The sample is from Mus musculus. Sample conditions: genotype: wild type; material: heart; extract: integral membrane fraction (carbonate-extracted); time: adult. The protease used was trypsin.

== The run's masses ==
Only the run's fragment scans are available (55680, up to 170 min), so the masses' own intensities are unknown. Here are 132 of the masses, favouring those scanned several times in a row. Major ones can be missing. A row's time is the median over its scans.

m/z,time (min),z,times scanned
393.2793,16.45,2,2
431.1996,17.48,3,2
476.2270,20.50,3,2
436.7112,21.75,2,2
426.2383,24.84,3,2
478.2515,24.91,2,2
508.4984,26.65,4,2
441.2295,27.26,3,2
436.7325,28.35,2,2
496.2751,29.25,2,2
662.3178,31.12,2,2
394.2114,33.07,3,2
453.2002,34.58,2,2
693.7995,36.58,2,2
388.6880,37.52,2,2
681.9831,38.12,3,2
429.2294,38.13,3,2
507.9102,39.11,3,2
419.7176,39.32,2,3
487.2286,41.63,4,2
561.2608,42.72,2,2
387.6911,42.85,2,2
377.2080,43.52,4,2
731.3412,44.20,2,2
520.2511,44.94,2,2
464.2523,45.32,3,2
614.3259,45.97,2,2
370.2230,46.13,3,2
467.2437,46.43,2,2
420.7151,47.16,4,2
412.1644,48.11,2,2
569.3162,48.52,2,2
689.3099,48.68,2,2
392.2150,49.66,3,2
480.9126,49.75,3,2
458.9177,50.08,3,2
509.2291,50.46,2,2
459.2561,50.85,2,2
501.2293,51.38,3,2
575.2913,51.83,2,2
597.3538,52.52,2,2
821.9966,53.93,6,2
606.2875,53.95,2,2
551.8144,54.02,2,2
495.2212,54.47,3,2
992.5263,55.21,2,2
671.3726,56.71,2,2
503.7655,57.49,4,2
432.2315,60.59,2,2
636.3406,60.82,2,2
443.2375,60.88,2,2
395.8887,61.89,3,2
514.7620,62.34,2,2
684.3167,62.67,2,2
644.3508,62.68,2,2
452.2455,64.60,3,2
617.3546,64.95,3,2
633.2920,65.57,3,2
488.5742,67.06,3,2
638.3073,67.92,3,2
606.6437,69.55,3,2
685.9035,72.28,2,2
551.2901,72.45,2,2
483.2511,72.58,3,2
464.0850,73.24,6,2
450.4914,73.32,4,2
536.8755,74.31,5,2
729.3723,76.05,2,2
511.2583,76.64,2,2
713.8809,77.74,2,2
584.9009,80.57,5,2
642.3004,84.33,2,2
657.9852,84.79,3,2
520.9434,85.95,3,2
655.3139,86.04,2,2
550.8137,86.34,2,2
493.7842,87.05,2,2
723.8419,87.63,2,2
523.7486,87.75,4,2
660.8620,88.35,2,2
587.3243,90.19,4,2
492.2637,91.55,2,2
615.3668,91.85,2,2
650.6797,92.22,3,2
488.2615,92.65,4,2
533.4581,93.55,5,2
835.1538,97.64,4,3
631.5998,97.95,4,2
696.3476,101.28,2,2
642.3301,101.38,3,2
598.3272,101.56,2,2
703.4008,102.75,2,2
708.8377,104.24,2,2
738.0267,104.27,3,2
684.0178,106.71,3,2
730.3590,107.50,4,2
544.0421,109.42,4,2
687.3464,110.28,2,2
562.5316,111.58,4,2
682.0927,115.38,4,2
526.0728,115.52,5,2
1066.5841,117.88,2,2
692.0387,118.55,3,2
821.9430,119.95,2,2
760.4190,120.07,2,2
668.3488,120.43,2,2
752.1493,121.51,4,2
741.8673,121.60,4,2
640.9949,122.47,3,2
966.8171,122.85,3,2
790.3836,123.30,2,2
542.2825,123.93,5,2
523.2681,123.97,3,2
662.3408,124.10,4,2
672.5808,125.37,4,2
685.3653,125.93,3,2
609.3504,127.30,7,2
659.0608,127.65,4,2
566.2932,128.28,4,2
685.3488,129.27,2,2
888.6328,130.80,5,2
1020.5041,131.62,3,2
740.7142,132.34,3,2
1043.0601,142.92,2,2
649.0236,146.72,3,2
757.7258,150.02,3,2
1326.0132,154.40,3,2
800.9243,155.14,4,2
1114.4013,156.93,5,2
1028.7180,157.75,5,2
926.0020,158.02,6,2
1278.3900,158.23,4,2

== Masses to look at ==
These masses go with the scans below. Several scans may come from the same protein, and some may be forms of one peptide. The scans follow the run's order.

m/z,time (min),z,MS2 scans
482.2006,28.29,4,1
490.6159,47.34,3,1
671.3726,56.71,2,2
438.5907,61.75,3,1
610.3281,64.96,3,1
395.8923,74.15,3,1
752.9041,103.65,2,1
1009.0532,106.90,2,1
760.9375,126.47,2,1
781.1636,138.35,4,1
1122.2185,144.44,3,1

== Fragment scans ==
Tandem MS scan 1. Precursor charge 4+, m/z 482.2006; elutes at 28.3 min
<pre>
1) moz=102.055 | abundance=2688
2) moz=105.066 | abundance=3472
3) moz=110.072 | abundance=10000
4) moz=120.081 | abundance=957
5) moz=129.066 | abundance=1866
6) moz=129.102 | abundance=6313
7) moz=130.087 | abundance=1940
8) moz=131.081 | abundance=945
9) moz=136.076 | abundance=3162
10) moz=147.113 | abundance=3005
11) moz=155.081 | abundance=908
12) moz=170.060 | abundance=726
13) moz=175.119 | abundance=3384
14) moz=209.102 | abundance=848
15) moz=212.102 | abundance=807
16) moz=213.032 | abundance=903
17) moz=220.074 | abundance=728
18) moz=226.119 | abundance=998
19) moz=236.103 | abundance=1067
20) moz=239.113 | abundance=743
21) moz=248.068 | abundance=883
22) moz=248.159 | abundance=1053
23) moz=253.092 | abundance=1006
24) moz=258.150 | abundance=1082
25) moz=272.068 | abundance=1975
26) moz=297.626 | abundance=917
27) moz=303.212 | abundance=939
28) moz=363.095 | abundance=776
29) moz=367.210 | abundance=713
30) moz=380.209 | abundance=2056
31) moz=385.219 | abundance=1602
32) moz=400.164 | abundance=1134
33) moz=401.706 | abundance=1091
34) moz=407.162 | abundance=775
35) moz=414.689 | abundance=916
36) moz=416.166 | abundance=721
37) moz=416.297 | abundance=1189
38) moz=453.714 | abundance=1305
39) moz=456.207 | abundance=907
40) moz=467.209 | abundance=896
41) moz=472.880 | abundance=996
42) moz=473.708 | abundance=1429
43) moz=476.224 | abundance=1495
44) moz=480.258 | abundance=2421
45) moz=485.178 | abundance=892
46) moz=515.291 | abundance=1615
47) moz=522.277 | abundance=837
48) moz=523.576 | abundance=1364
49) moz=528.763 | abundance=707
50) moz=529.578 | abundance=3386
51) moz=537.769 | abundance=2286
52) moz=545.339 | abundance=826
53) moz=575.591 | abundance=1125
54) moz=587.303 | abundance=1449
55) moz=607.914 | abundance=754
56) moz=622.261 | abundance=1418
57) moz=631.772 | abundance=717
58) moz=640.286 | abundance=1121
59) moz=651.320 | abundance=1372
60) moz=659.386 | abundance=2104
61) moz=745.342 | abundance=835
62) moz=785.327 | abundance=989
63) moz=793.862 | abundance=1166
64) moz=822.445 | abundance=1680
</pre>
Fragment annotation:
ion	m/z
imm. E	102.06
imm. H	110.07
imm. F	120.08
y1-H2O	129.10
y1-NH3	130.09
y1	147.11
a2	220.07
b2	248.07
y2	248.16
b3	363.10
y3-H2O	367.21
y3	385.22
int. DFH	400.16
y12(3+)	472.88
y4	522.28
y11-NH3(2+)	631.77
y11(2+)	640.29
y5	651.32
Call: SC[Carbamidomethyl]DFHAAENNEEHHTK - high

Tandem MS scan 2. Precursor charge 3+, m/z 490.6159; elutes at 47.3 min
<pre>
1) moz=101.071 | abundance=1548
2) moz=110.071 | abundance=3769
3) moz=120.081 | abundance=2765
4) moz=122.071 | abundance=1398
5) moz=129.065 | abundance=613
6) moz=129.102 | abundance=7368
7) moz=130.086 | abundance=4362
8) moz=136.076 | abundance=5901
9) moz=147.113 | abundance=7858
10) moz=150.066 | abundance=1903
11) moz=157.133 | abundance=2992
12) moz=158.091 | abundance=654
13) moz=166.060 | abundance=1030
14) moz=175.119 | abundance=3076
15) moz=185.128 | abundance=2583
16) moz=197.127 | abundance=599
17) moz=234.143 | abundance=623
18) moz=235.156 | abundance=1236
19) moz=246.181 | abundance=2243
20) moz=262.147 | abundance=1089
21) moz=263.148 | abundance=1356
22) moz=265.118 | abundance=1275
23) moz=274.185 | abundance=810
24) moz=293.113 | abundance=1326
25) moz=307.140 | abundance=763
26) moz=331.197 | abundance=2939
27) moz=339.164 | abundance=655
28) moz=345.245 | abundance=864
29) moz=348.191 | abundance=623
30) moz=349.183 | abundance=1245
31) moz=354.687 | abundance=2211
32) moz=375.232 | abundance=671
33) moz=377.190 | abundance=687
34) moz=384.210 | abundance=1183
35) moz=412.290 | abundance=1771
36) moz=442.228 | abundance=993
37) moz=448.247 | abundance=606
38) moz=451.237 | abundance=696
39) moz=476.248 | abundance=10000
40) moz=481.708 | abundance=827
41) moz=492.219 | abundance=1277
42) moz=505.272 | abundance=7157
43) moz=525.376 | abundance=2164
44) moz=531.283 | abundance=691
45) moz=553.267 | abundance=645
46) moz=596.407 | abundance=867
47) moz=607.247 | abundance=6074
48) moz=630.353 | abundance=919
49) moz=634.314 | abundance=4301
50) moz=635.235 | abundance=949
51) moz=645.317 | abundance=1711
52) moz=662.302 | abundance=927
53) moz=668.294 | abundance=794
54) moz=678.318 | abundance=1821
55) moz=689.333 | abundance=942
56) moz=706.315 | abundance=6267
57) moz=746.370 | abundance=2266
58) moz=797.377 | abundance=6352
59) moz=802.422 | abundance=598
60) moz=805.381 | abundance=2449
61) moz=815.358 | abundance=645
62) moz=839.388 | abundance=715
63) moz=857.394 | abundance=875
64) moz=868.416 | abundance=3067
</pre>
Fragment annotation:
ion	m/z
imm. Q	101.07
y1-H2O	129.10
y1-NH3	130.09
y1	147.11
y2	234.14
y3	331.20
b4	412.29
y4-NH3	442.23
b5	525.38
b6	596.41
y6	645.32
y7	746.37
y8-NH3	857.39
Call: KVALIAQTGEQPSK - high
Another precursor seems to contribute: LAYEGVSSR (2+, m/z 491.25): y1 175.12, b2 185.13, b3 348.19, y3 349.18, y4 448.25, y5 505.27, y6 634.31, y7 797.38, y8 868.42

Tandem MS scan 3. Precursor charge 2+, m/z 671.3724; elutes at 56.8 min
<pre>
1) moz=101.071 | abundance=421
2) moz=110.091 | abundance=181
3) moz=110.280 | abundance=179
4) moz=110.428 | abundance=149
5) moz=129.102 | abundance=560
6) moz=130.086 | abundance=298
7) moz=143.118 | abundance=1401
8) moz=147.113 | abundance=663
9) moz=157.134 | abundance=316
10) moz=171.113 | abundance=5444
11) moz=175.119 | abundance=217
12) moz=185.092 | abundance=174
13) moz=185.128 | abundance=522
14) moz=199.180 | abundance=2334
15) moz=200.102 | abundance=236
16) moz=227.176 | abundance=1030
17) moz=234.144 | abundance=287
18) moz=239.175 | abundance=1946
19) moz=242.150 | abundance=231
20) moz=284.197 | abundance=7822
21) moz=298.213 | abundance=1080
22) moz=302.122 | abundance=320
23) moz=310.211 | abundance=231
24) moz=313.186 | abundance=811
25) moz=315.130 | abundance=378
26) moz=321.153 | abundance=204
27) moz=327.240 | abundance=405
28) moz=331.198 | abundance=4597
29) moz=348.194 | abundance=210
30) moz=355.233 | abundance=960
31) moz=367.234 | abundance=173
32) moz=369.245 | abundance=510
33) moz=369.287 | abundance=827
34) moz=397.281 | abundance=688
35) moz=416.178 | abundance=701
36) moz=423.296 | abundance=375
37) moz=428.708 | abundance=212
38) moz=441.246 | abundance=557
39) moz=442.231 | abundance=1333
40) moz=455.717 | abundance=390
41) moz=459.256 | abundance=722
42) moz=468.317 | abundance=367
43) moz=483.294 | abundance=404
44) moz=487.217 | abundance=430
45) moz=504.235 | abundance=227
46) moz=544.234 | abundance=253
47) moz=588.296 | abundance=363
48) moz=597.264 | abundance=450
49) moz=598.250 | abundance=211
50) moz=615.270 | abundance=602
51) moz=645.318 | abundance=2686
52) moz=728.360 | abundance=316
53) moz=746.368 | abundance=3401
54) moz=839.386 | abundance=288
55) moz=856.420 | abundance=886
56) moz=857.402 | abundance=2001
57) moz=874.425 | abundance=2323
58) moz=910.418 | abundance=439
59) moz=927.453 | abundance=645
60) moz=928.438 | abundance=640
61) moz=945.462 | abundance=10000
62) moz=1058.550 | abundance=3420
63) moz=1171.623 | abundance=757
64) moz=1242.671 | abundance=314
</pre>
Against scan 2, the neutral mass is about 128.10 Da lighter. Shared peaks include that scan's y1, y2, y3, y6 and y7. Shifted by that mass: scan 2's b4 to 284.20 (b3 here), b5 to 397.28 (b4 here), b6 to 468.32 (b5 here).
Fragment annotation:
ion	m/z
imm. Q	101.07
y1-H2O	129.10
y1-NH3	130.09
a2	143.12
y1	147.11
int. AL-CO	157.13
b2	171.11
int. PS	185.09
int. AL	185.13
int. LI-CO	199.18
int. AQ	200.10
int. LI	227.18
y2	234.14
b3	284.20
int. ALI	298.21
y3-H2O	313.19
int. GEQ	315.13
y3	331.20
a4	369.29
b4	397.28
int. QTGE	416.18
y8-H2O(2+)	428.71
y4-H2O	441.25
y4-NH3	442.23
y4	459.26
b5	468.32
y5	588.30
y6	645.32
y7-H2O	728.36
y7	746.37
y8-H2O	856.42
y8-NH3	857.40
y8	874.43
y9-H2O	927.45
y9-NH3	928.44
y9	945.46
y10	1058.55
y11	1171.62
y12	1242.67
Call: VALIAQTGEQPSK - high

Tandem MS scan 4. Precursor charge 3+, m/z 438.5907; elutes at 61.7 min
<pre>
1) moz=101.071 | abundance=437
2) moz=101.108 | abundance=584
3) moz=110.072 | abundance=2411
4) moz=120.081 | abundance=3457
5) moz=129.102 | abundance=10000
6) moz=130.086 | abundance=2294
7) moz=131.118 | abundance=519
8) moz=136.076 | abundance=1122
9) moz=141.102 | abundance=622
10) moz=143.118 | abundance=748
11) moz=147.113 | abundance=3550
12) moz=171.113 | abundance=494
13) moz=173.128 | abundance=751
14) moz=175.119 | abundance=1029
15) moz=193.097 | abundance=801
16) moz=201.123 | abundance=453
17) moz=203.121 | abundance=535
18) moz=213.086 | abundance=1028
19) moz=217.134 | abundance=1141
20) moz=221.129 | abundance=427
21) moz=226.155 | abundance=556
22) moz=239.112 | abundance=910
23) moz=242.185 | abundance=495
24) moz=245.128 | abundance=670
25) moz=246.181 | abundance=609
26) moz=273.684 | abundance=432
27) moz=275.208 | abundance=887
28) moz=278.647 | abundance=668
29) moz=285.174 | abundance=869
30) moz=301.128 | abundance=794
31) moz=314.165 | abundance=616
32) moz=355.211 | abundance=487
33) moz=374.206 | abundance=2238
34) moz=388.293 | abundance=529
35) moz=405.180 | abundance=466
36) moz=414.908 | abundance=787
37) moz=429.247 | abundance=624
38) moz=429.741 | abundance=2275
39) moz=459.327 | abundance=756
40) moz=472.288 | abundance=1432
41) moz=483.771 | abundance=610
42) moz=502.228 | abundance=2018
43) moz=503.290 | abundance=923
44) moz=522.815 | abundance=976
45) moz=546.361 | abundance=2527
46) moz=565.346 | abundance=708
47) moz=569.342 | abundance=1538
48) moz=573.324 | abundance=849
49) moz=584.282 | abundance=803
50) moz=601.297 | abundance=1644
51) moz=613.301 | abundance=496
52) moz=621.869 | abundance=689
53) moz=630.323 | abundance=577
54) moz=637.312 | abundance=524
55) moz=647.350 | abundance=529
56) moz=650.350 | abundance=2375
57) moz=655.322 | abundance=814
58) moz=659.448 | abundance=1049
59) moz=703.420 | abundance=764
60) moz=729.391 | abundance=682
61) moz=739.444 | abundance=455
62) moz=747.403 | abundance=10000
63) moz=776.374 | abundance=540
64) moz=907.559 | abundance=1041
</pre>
Fragment annotation:
ion	m/z
imm. K	101.11
imm. H	110.07
imm. F	120.08
y1-H2O	129.10
y1-NH3	130.09
a2	141.10
y1	147.11
y5(2+)	273.68
y2	275.21
y3	388.29
y4	459.33
y9(2+)	522.82
y5	546.36
int. PTHTF	584.28
y11(2+)	621.87
b6-H2O	637.31
b6	655.32
y6	659.45
y8	907.56
Call: APTHTFLSALKK - high

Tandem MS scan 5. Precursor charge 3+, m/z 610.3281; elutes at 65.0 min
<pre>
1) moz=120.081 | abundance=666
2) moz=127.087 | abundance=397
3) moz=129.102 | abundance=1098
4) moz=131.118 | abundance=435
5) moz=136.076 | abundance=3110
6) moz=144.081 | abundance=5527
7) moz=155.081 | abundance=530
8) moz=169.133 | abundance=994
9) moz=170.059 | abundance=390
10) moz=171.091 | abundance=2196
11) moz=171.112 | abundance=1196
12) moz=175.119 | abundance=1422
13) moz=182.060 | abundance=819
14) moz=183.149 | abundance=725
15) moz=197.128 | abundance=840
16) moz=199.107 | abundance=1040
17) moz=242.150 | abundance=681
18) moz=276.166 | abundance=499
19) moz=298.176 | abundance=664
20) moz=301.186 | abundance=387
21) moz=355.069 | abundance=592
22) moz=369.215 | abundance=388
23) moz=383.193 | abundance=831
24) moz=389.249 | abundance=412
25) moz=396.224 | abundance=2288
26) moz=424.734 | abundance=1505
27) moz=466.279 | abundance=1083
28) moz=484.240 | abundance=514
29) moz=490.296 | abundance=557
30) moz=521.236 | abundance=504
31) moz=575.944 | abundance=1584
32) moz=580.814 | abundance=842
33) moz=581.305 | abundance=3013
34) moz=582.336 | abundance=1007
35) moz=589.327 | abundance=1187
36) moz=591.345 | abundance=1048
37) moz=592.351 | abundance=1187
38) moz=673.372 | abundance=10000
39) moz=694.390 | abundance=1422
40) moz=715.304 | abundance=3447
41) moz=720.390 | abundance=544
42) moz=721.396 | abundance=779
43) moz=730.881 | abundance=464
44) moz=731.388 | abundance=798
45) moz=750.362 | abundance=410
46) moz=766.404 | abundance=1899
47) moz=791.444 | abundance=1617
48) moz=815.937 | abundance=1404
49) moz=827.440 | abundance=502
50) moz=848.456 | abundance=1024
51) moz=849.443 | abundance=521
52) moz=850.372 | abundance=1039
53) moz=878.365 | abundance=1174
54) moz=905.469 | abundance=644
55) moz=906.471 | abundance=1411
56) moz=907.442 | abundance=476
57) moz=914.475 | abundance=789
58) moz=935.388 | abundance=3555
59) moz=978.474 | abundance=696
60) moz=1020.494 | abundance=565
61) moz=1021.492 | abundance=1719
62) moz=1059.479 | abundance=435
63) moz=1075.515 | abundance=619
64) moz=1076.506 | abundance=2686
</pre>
Fragment annotation:
ion	m/z
imm. Y	136.08
a2	171.11
y1	175.12
b2	199.11
b3	298.18
b4	369.22
int. PVAD	383.19
b5	484.24
y10-NH3(2+)	580.81
y10(2+)	589.33
y12(2+)	673.37
y13(2+)	730.88
y13(2+) 13C	731.39
y14(2+)	766.40
y15(2+)	815.94
y7	827.44
Call: TPVADPAPPRPPPYTPR - high

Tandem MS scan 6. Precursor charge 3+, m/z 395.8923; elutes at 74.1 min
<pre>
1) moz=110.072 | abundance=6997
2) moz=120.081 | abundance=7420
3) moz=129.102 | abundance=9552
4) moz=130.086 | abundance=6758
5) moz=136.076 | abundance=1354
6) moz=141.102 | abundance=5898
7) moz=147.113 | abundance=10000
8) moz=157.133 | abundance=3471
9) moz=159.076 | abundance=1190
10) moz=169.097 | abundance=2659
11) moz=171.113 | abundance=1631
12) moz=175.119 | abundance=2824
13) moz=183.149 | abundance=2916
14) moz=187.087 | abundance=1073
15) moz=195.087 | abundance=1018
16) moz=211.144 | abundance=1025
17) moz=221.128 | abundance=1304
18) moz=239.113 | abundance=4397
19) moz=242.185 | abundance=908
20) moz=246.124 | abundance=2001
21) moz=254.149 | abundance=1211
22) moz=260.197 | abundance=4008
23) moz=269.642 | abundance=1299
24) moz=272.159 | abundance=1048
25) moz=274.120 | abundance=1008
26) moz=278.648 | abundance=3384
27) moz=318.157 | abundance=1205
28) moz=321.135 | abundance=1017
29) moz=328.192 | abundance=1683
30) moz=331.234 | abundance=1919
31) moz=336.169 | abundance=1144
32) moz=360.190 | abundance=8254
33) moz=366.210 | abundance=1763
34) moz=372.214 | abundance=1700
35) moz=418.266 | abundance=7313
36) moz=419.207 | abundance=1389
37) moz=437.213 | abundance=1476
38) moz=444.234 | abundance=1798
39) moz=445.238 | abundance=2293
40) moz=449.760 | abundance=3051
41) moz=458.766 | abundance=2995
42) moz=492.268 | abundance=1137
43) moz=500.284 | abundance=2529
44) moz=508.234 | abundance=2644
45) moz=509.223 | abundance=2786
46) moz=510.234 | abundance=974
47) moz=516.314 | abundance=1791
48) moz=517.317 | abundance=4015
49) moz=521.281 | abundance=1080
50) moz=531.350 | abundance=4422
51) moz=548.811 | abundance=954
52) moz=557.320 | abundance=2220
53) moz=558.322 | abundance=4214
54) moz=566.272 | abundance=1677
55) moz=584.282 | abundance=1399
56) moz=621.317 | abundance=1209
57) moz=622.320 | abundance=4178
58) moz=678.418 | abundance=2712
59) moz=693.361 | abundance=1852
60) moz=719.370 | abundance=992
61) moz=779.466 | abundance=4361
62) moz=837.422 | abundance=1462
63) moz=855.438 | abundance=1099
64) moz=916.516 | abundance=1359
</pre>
Relative to scan 4, this peptide measures about 128.10 Da lighter. Shared peaks include that scan's y1. Shifted by that mass: scan 4's y3 to 260.20 (y2 here), y4 to 331.23 (y3 here), y5 to 418.27 (y4 here), y6 to 531.35 (y5 here), y8 to 779.47 (y7 here).
Fragment annotation:
ion	m/z
imm. H	110.07
imm. F	120.08
y1-H2O	129.10
y1-NH3	130.09
a2	141.10
y1	147.11
int. SA	159.08
b2	169.10
int. TH	239.11
y2-H2O	242.19
int. LSA-H2O	254.15
y2	260.20
int. LSA	272.16
int. PTH-H2O	318.16
y3	331.23
int. PTH	336.17
y10(3+)	372.21
y4	418.27
int. PTHT	437.21
y8-H2O(2+)	449.76
y8(2+)	458.77
y9-H2O(2+)	500.28
y5	531.35
y10-H2O(2+)	548.81
int. PTHTF	584.28
y6	678.42
y7	779.47
b8-H2O	837.42
b8	855.44
Call: APTHTFLSALK - high

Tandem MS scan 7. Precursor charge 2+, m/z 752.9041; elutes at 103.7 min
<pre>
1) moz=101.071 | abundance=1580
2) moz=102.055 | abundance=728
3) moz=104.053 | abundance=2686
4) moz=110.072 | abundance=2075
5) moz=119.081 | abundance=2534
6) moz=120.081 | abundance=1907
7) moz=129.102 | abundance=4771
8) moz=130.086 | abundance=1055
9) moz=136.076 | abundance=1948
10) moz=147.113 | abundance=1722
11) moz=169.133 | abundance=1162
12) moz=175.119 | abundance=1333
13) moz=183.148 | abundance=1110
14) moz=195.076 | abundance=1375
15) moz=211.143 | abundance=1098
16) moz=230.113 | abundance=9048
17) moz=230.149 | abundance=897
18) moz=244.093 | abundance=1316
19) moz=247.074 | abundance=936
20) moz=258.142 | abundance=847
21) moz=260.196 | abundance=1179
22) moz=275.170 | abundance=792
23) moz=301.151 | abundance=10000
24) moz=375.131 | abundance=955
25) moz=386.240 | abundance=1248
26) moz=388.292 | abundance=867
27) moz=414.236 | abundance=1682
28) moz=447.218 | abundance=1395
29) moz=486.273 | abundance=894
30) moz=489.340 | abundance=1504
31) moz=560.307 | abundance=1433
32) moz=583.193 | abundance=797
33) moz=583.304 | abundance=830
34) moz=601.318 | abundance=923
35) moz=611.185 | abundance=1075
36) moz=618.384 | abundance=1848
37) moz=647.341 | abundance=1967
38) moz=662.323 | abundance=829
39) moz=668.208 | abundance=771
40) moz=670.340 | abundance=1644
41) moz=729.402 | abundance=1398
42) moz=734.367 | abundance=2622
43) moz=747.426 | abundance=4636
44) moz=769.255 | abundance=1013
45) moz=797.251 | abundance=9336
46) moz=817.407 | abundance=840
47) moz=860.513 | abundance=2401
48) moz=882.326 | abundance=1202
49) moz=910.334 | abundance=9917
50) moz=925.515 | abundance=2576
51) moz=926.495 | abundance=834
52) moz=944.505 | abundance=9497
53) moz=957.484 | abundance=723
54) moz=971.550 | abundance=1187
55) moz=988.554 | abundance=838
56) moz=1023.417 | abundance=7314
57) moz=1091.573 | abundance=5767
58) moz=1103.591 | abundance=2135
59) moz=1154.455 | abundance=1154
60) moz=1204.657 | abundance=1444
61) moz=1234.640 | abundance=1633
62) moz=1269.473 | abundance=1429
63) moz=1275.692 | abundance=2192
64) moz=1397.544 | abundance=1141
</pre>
Fragment annotation:
ion	m/z
imm. Q	101.07
imm. F	120.08
y1-H2O	129.10
y1-NH3	130.09
y1	147.11
b2	230.11
y2-NH3	258.14
y2	275.17
b3	301.15
a4	386.24
b4	414.24
y4	447.22
y5	560.31
y6	647.34
y7	734.37
y9-H2O	926.50
y9	944.51
y10	1091.57
y11	1204.66
y12	1275.69
Call: TQAIFPISSLGDQK - high

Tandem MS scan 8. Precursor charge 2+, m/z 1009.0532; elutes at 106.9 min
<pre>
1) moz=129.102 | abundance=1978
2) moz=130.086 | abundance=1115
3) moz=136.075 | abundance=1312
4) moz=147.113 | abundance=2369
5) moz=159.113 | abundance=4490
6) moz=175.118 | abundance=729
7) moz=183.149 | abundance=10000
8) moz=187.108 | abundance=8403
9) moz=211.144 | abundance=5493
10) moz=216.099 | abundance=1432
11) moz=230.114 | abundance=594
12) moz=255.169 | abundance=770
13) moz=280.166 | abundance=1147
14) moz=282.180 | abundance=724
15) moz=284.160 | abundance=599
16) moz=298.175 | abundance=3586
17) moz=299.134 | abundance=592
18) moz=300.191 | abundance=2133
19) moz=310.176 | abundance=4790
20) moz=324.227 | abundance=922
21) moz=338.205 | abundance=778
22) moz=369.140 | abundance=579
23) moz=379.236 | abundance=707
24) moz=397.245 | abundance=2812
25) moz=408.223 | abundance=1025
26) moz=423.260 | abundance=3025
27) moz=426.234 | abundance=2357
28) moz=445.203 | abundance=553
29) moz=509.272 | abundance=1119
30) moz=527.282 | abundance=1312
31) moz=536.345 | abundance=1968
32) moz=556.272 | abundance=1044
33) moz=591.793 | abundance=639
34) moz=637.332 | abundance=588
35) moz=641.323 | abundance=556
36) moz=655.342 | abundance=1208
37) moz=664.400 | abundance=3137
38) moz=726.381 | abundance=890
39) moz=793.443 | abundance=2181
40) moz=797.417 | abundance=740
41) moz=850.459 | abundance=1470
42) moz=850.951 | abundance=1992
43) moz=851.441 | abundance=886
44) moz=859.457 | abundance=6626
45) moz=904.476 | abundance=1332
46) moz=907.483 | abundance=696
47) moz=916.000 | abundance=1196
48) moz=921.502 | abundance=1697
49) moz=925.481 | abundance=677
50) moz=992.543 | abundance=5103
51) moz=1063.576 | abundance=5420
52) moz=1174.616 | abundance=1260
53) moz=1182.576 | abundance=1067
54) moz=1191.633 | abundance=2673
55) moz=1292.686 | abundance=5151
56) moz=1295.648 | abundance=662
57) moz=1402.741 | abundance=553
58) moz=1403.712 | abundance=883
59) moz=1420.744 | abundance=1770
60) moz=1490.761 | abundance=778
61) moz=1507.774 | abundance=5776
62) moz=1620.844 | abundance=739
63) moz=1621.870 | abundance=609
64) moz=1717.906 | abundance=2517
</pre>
Fragment annotation:
ion	m/z
y1-H2O	129.10
y1-NH3	130.09
imm. Y	136.08
y1	147.11
a2	159.11
int. LP-CO	183.15
b2	187.11
int. LP	211.14
int. SQ	216.10
int. QT	230.11
int. PIS-H2O	280.17
b3-H2O	282.18
int. PIS	298.18
b3	300.19
y2	310.18
int. LPI	324.23
b4-H2O	379.24
b4	397.25
y3	423.26
int. PISQ	426.23
int. SQTQ	445.20
int. PISQT	527.28
y4	536.35
int. PISQTQ	655.34
y6	664.40
y7	793.44
y16-H2O(2+)	850.46
y16-NH3(2+)	850.95
y16(2+)	859.46
y8-NH3	904.48
y17-NH3(2+)	907.48
y17(2+)	916.00
y8	921.50
y9	992.54
y10	1063.58
y11-NH3	1174.62
y11	1191.63
y12	1292.69
y13-H2O	1402.74
y13-NH3	1403.71
y13	1420.74
y14-NH3	1490.76
y14	1507.77
y15	1620.84
y16	1717.91
Call: SVLPISQTQAAQEGALLYK - high

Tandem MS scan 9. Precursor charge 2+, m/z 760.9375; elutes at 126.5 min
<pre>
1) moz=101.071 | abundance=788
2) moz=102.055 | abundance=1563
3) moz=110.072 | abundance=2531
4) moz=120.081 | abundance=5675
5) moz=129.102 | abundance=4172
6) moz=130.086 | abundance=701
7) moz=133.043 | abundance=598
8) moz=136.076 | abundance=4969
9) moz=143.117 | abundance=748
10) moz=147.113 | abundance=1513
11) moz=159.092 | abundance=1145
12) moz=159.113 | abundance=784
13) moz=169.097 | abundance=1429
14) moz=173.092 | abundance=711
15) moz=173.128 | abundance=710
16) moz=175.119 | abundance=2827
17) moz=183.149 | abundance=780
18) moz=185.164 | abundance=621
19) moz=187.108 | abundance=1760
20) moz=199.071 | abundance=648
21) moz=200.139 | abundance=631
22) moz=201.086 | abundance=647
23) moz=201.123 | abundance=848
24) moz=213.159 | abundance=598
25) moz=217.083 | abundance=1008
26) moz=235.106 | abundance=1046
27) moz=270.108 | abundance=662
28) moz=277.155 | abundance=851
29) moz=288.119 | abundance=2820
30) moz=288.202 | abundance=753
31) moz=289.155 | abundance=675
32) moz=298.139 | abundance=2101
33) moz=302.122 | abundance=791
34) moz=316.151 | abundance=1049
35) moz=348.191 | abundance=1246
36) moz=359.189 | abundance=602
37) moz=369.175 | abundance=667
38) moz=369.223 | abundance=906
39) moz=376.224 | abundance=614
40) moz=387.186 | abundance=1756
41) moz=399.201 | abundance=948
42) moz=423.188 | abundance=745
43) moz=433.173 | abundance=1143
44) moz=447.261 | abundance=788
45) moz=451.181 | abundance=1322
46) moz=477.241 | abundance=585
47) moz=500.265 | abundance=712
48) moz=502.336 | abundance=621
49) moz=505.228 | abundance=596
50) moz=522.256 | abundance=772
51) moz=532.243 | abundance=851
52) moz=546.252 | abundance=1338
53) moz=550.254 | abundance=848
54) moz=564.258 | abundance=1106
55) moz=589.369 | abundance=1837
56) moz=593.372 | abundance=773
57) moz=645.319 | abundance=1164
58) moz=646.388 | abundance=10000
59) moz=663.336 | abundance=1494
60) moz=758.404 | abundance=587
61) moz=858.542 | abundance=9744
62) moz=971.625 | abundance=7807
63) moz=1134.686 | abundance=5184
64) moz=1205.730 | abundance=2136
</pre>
Fragment annotation:
ion	m/z
imm. E	102.06
imm. Y	136.08
a2	159.11
b2-H2O	169.10
int. EA-CO	173.09
y1	175.12
int. LV-CO	185.16
b2	187.11
int. SE-H2O	199.07
int. EA	201.09
int. LV	213.16
int. SE	217.08
int. AY	235.11
int. SEA-H2O	270.11
int. YL	277.16
int. SEA	288.12
y2	288.20
b3-H2O	298.14
b3	316.15
int. AYL	348.19
b4-H2O	369.18
int. YLV	376.22
b4	387.19
int. AYLV	447.26
int. SEAY	451.18
y4	502.34
a5	522.26
b5-H2O	532.24
b5	550.25
y5	589.37
b6-H2O	645.32
y6	646.39
b6	663.34
y8	858.54
y9	971.63
y10	1134.69
y11	1205.73
Call: VSEAYLVLGSTILR - high

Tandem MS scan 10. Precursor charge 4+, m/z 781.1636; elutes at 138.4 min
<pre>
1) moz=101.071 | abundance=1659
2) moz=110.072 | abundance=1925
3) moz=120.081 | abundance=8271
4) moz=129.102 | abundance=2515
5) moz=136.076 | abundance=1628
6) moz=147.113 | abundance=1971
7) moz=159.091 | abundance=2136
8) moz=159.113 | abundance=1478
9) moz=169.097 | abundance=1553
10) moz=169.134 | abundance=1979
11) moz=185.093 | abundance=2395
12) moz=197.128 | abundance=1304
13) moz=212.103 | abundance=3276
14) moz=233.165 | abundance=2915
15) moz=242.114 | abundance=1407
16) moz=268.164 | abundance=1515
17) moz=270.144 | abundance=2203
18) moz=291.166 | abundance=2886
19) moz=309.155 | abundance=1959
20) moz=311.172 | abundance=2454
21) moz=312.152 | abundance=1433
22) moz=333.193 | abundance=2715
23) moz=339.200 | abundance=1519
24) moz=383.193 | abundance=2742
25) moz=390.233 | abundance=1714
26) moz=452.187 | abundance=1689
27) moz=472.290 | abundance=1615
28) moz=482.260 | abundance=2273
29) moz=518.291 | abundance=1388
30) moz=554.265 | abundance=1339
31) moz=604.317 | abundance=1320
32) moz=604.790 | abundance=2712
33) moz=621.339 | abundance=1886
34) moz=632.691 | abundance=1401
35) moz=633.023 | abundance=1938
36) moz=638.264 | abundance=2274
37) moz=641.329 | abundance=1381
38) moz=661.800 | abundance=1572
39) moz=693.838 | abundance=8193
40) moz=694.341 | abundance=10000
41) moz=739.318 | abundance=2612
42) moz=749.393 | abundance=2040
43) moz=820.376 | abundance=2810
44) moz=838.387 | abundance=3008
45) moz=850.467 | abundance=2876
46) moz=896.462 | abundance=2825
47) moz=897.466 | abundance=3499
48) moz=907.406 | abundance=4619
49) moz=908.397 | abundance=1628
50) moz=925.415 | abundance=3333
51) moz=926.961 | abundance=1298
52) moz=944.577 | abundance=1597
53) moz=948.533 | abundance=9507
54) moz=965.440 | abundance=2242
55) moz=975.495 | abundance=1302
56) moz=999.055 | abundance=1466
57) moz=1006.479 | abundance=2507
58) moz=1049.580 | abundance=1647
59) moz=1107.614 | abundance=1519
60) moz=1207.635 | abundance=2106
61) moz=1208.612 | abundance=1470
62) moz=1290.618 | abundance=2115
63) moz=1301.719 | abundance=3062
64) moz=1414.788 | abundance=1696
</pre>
Fragment annotation:
ion	m/z
imm. Q	101.07
imm. H	110.07
y1-H2O	129.10
imm. Y	136.08
y1	147.11
imm. W	159.09
int. PV-CO	169.13
int. PV	197.13
y3	291.17
int. PVD	312.15
int. PVDA	383.19
y4	390.23
b4	452.19
int. PVDAV	482.26
y5	518.29
b10-H2O(2+)	554.27
b11-H2O(2+)	604.79
y18(3+)	632.69
y18(3+) 13C	633.02
b5	638.26
b6	739.32
b7-H2O	820.38
b7	838.39
y16(2+)	850.47
b8-H2O	907.41
b8-NH3	908.40
b8	925.42
y9	944.58
y18(2+)	948.53
y19(2+)	999.06
b9-H2O	1006.48
y20(2+)	1049.58
y12	1301.72
y13	1414.79
Call: DAQHWTVSVTTPVDAVIGHYSLLLQVSGK - high

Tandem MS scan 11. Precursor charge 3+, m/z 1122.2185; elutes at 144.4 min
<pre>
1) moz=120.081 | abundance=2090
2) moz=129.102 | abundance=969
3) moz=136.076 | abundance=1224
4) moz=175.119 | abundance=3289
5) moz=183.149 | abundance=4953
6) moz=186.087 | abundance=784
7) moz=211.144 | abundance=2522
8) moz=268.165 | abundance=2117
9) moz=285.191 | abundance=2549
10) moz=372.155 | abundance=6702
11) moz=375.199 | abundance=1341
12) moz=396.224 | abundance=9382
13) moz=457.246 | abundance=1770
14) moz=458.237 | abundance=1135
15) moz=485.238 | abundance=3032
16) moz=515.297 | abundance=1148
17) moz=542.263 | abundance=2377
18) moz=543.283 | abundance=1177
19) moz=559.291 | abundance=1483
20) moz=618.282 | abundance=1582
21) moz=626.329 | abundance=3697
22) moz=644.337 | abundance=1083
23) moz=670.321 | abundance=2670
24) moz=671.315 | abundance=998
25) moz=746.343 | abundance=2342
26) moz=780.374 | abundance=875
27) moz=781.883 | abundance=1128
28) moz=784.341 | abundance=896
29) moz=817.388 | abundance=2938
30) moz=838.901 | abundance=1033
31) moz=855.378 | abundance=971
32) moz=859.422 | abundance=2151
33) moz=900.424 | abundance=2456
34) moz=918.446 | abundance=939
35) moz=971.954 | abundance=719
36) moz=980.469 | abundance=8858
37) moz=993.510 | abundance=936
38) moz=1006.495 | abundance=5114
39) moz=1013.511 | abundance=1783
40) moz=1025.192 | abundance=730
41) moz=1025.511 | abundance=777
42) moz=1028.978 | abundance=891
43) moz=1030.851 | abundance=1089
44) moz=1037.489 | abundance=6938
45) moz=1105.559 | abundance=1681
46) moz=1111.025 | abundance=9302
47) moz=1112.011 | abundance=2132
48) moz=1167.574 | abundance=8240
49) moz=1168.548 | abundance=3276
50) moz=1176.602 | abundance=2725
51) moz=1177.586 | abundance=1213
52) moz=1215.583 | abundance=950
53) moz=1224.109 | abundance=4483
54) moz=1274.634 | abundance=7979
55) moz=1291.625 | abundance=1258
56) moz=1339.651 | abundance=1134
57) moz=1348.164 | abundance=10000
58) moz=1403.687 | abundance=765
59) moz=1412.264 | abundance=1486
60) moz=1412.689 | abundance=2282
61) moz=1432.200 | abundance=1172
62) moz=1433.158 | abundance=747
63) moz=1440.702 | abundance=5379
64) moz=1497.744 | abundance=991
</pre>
Fragment annotation:
ion	m/z
imm. F	120.08
imm. Y	136.08
y1	175.12
int. PL-CO	183.15
int. GQ	186.09
int. PL	211.14
int. PLG	268.17
b3	372.16
y3	375.20
int. PLGQ	396.22
a4	457.25
b4	485.24
b5	542.26
y5	618.28
int. PLGQFT	644.34
b6	670.32
y6	746.34
y13(2+)	781.88
int. PWNRDD	784.34
b7	817.39
y14(2+)	838.90
y7	859.42
b8-H2O	900.42
b8	918.45
y16-NH3(2+)	971.95
y16(2+)	980.47
y8	1006.50
b9-H2O	1013.51
y17-NH3(2+)	1028.98
y26(3+)	1030.85
y17(2+)	1037.49
y9	1105.56
y18(2+)	1111.03
y19(2+)	1167.57
y10	1176.60
y20-NH3(2+)	1215.58
y20(2+)	1224.11
y21(2+)	1274.63
y11	1291.63
y22-NH3(2+)	1339.65
y22(2+)	1348.16
y23-NH3(2+)	1403.69
y24-NH3(2+)	1432.20
y24(2+)	1440.70
Call: [Gln->pyro-Glu]-QYPLGQFTLLFNPWNRDDAVFLQNEAER - high

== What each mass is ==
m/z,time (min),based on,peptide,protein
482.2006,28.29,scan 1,SC[Carbamidomethyl]DFHAAENNEEHHTK,a variant or close relative of Epb42
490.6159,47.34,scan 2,KVALIAQTGEQPSK,Epb42
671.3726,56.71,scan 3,VALIAQTGEQPSK,Epb42
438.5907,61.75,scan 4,APTHTFLSALKK,Epb42
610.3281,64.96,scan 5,TPVADPAPPRPPPYTPR,Dnajc30
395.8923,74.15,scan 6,APTHTFLSALK,Epb42
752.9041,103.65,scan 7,TQAIFPISSLGDQK,Epb42
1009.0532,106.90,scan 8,SVLPISQTQAAQEGALLYK,Epb42
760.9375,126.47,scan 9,VSEAYLVLGSTILR,Dnajc30
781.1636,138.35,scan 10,DAQHWTVSVTTPVDAVIGHYSLLLQVSGK,Epb42
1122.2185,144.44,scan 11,[Gln->pyro-Glu]-QYPLGQFTLLFNPWNRDDAVFLQNEAER,Epb42

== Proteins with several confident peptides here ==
- Scans 1, 2, 3, 4, 6, 7, 8, 10 and 11: 9 peptides of Protein 4.2 (Epb42, P49222) or of its close relatives.
- Scans 5 and 9: 2 peptides of DnaJ homolog subfamily C member 30, mitochondrial (Dnajc30, P59041). These scans cover residues 87-100 and 123-139 of its 219 residues.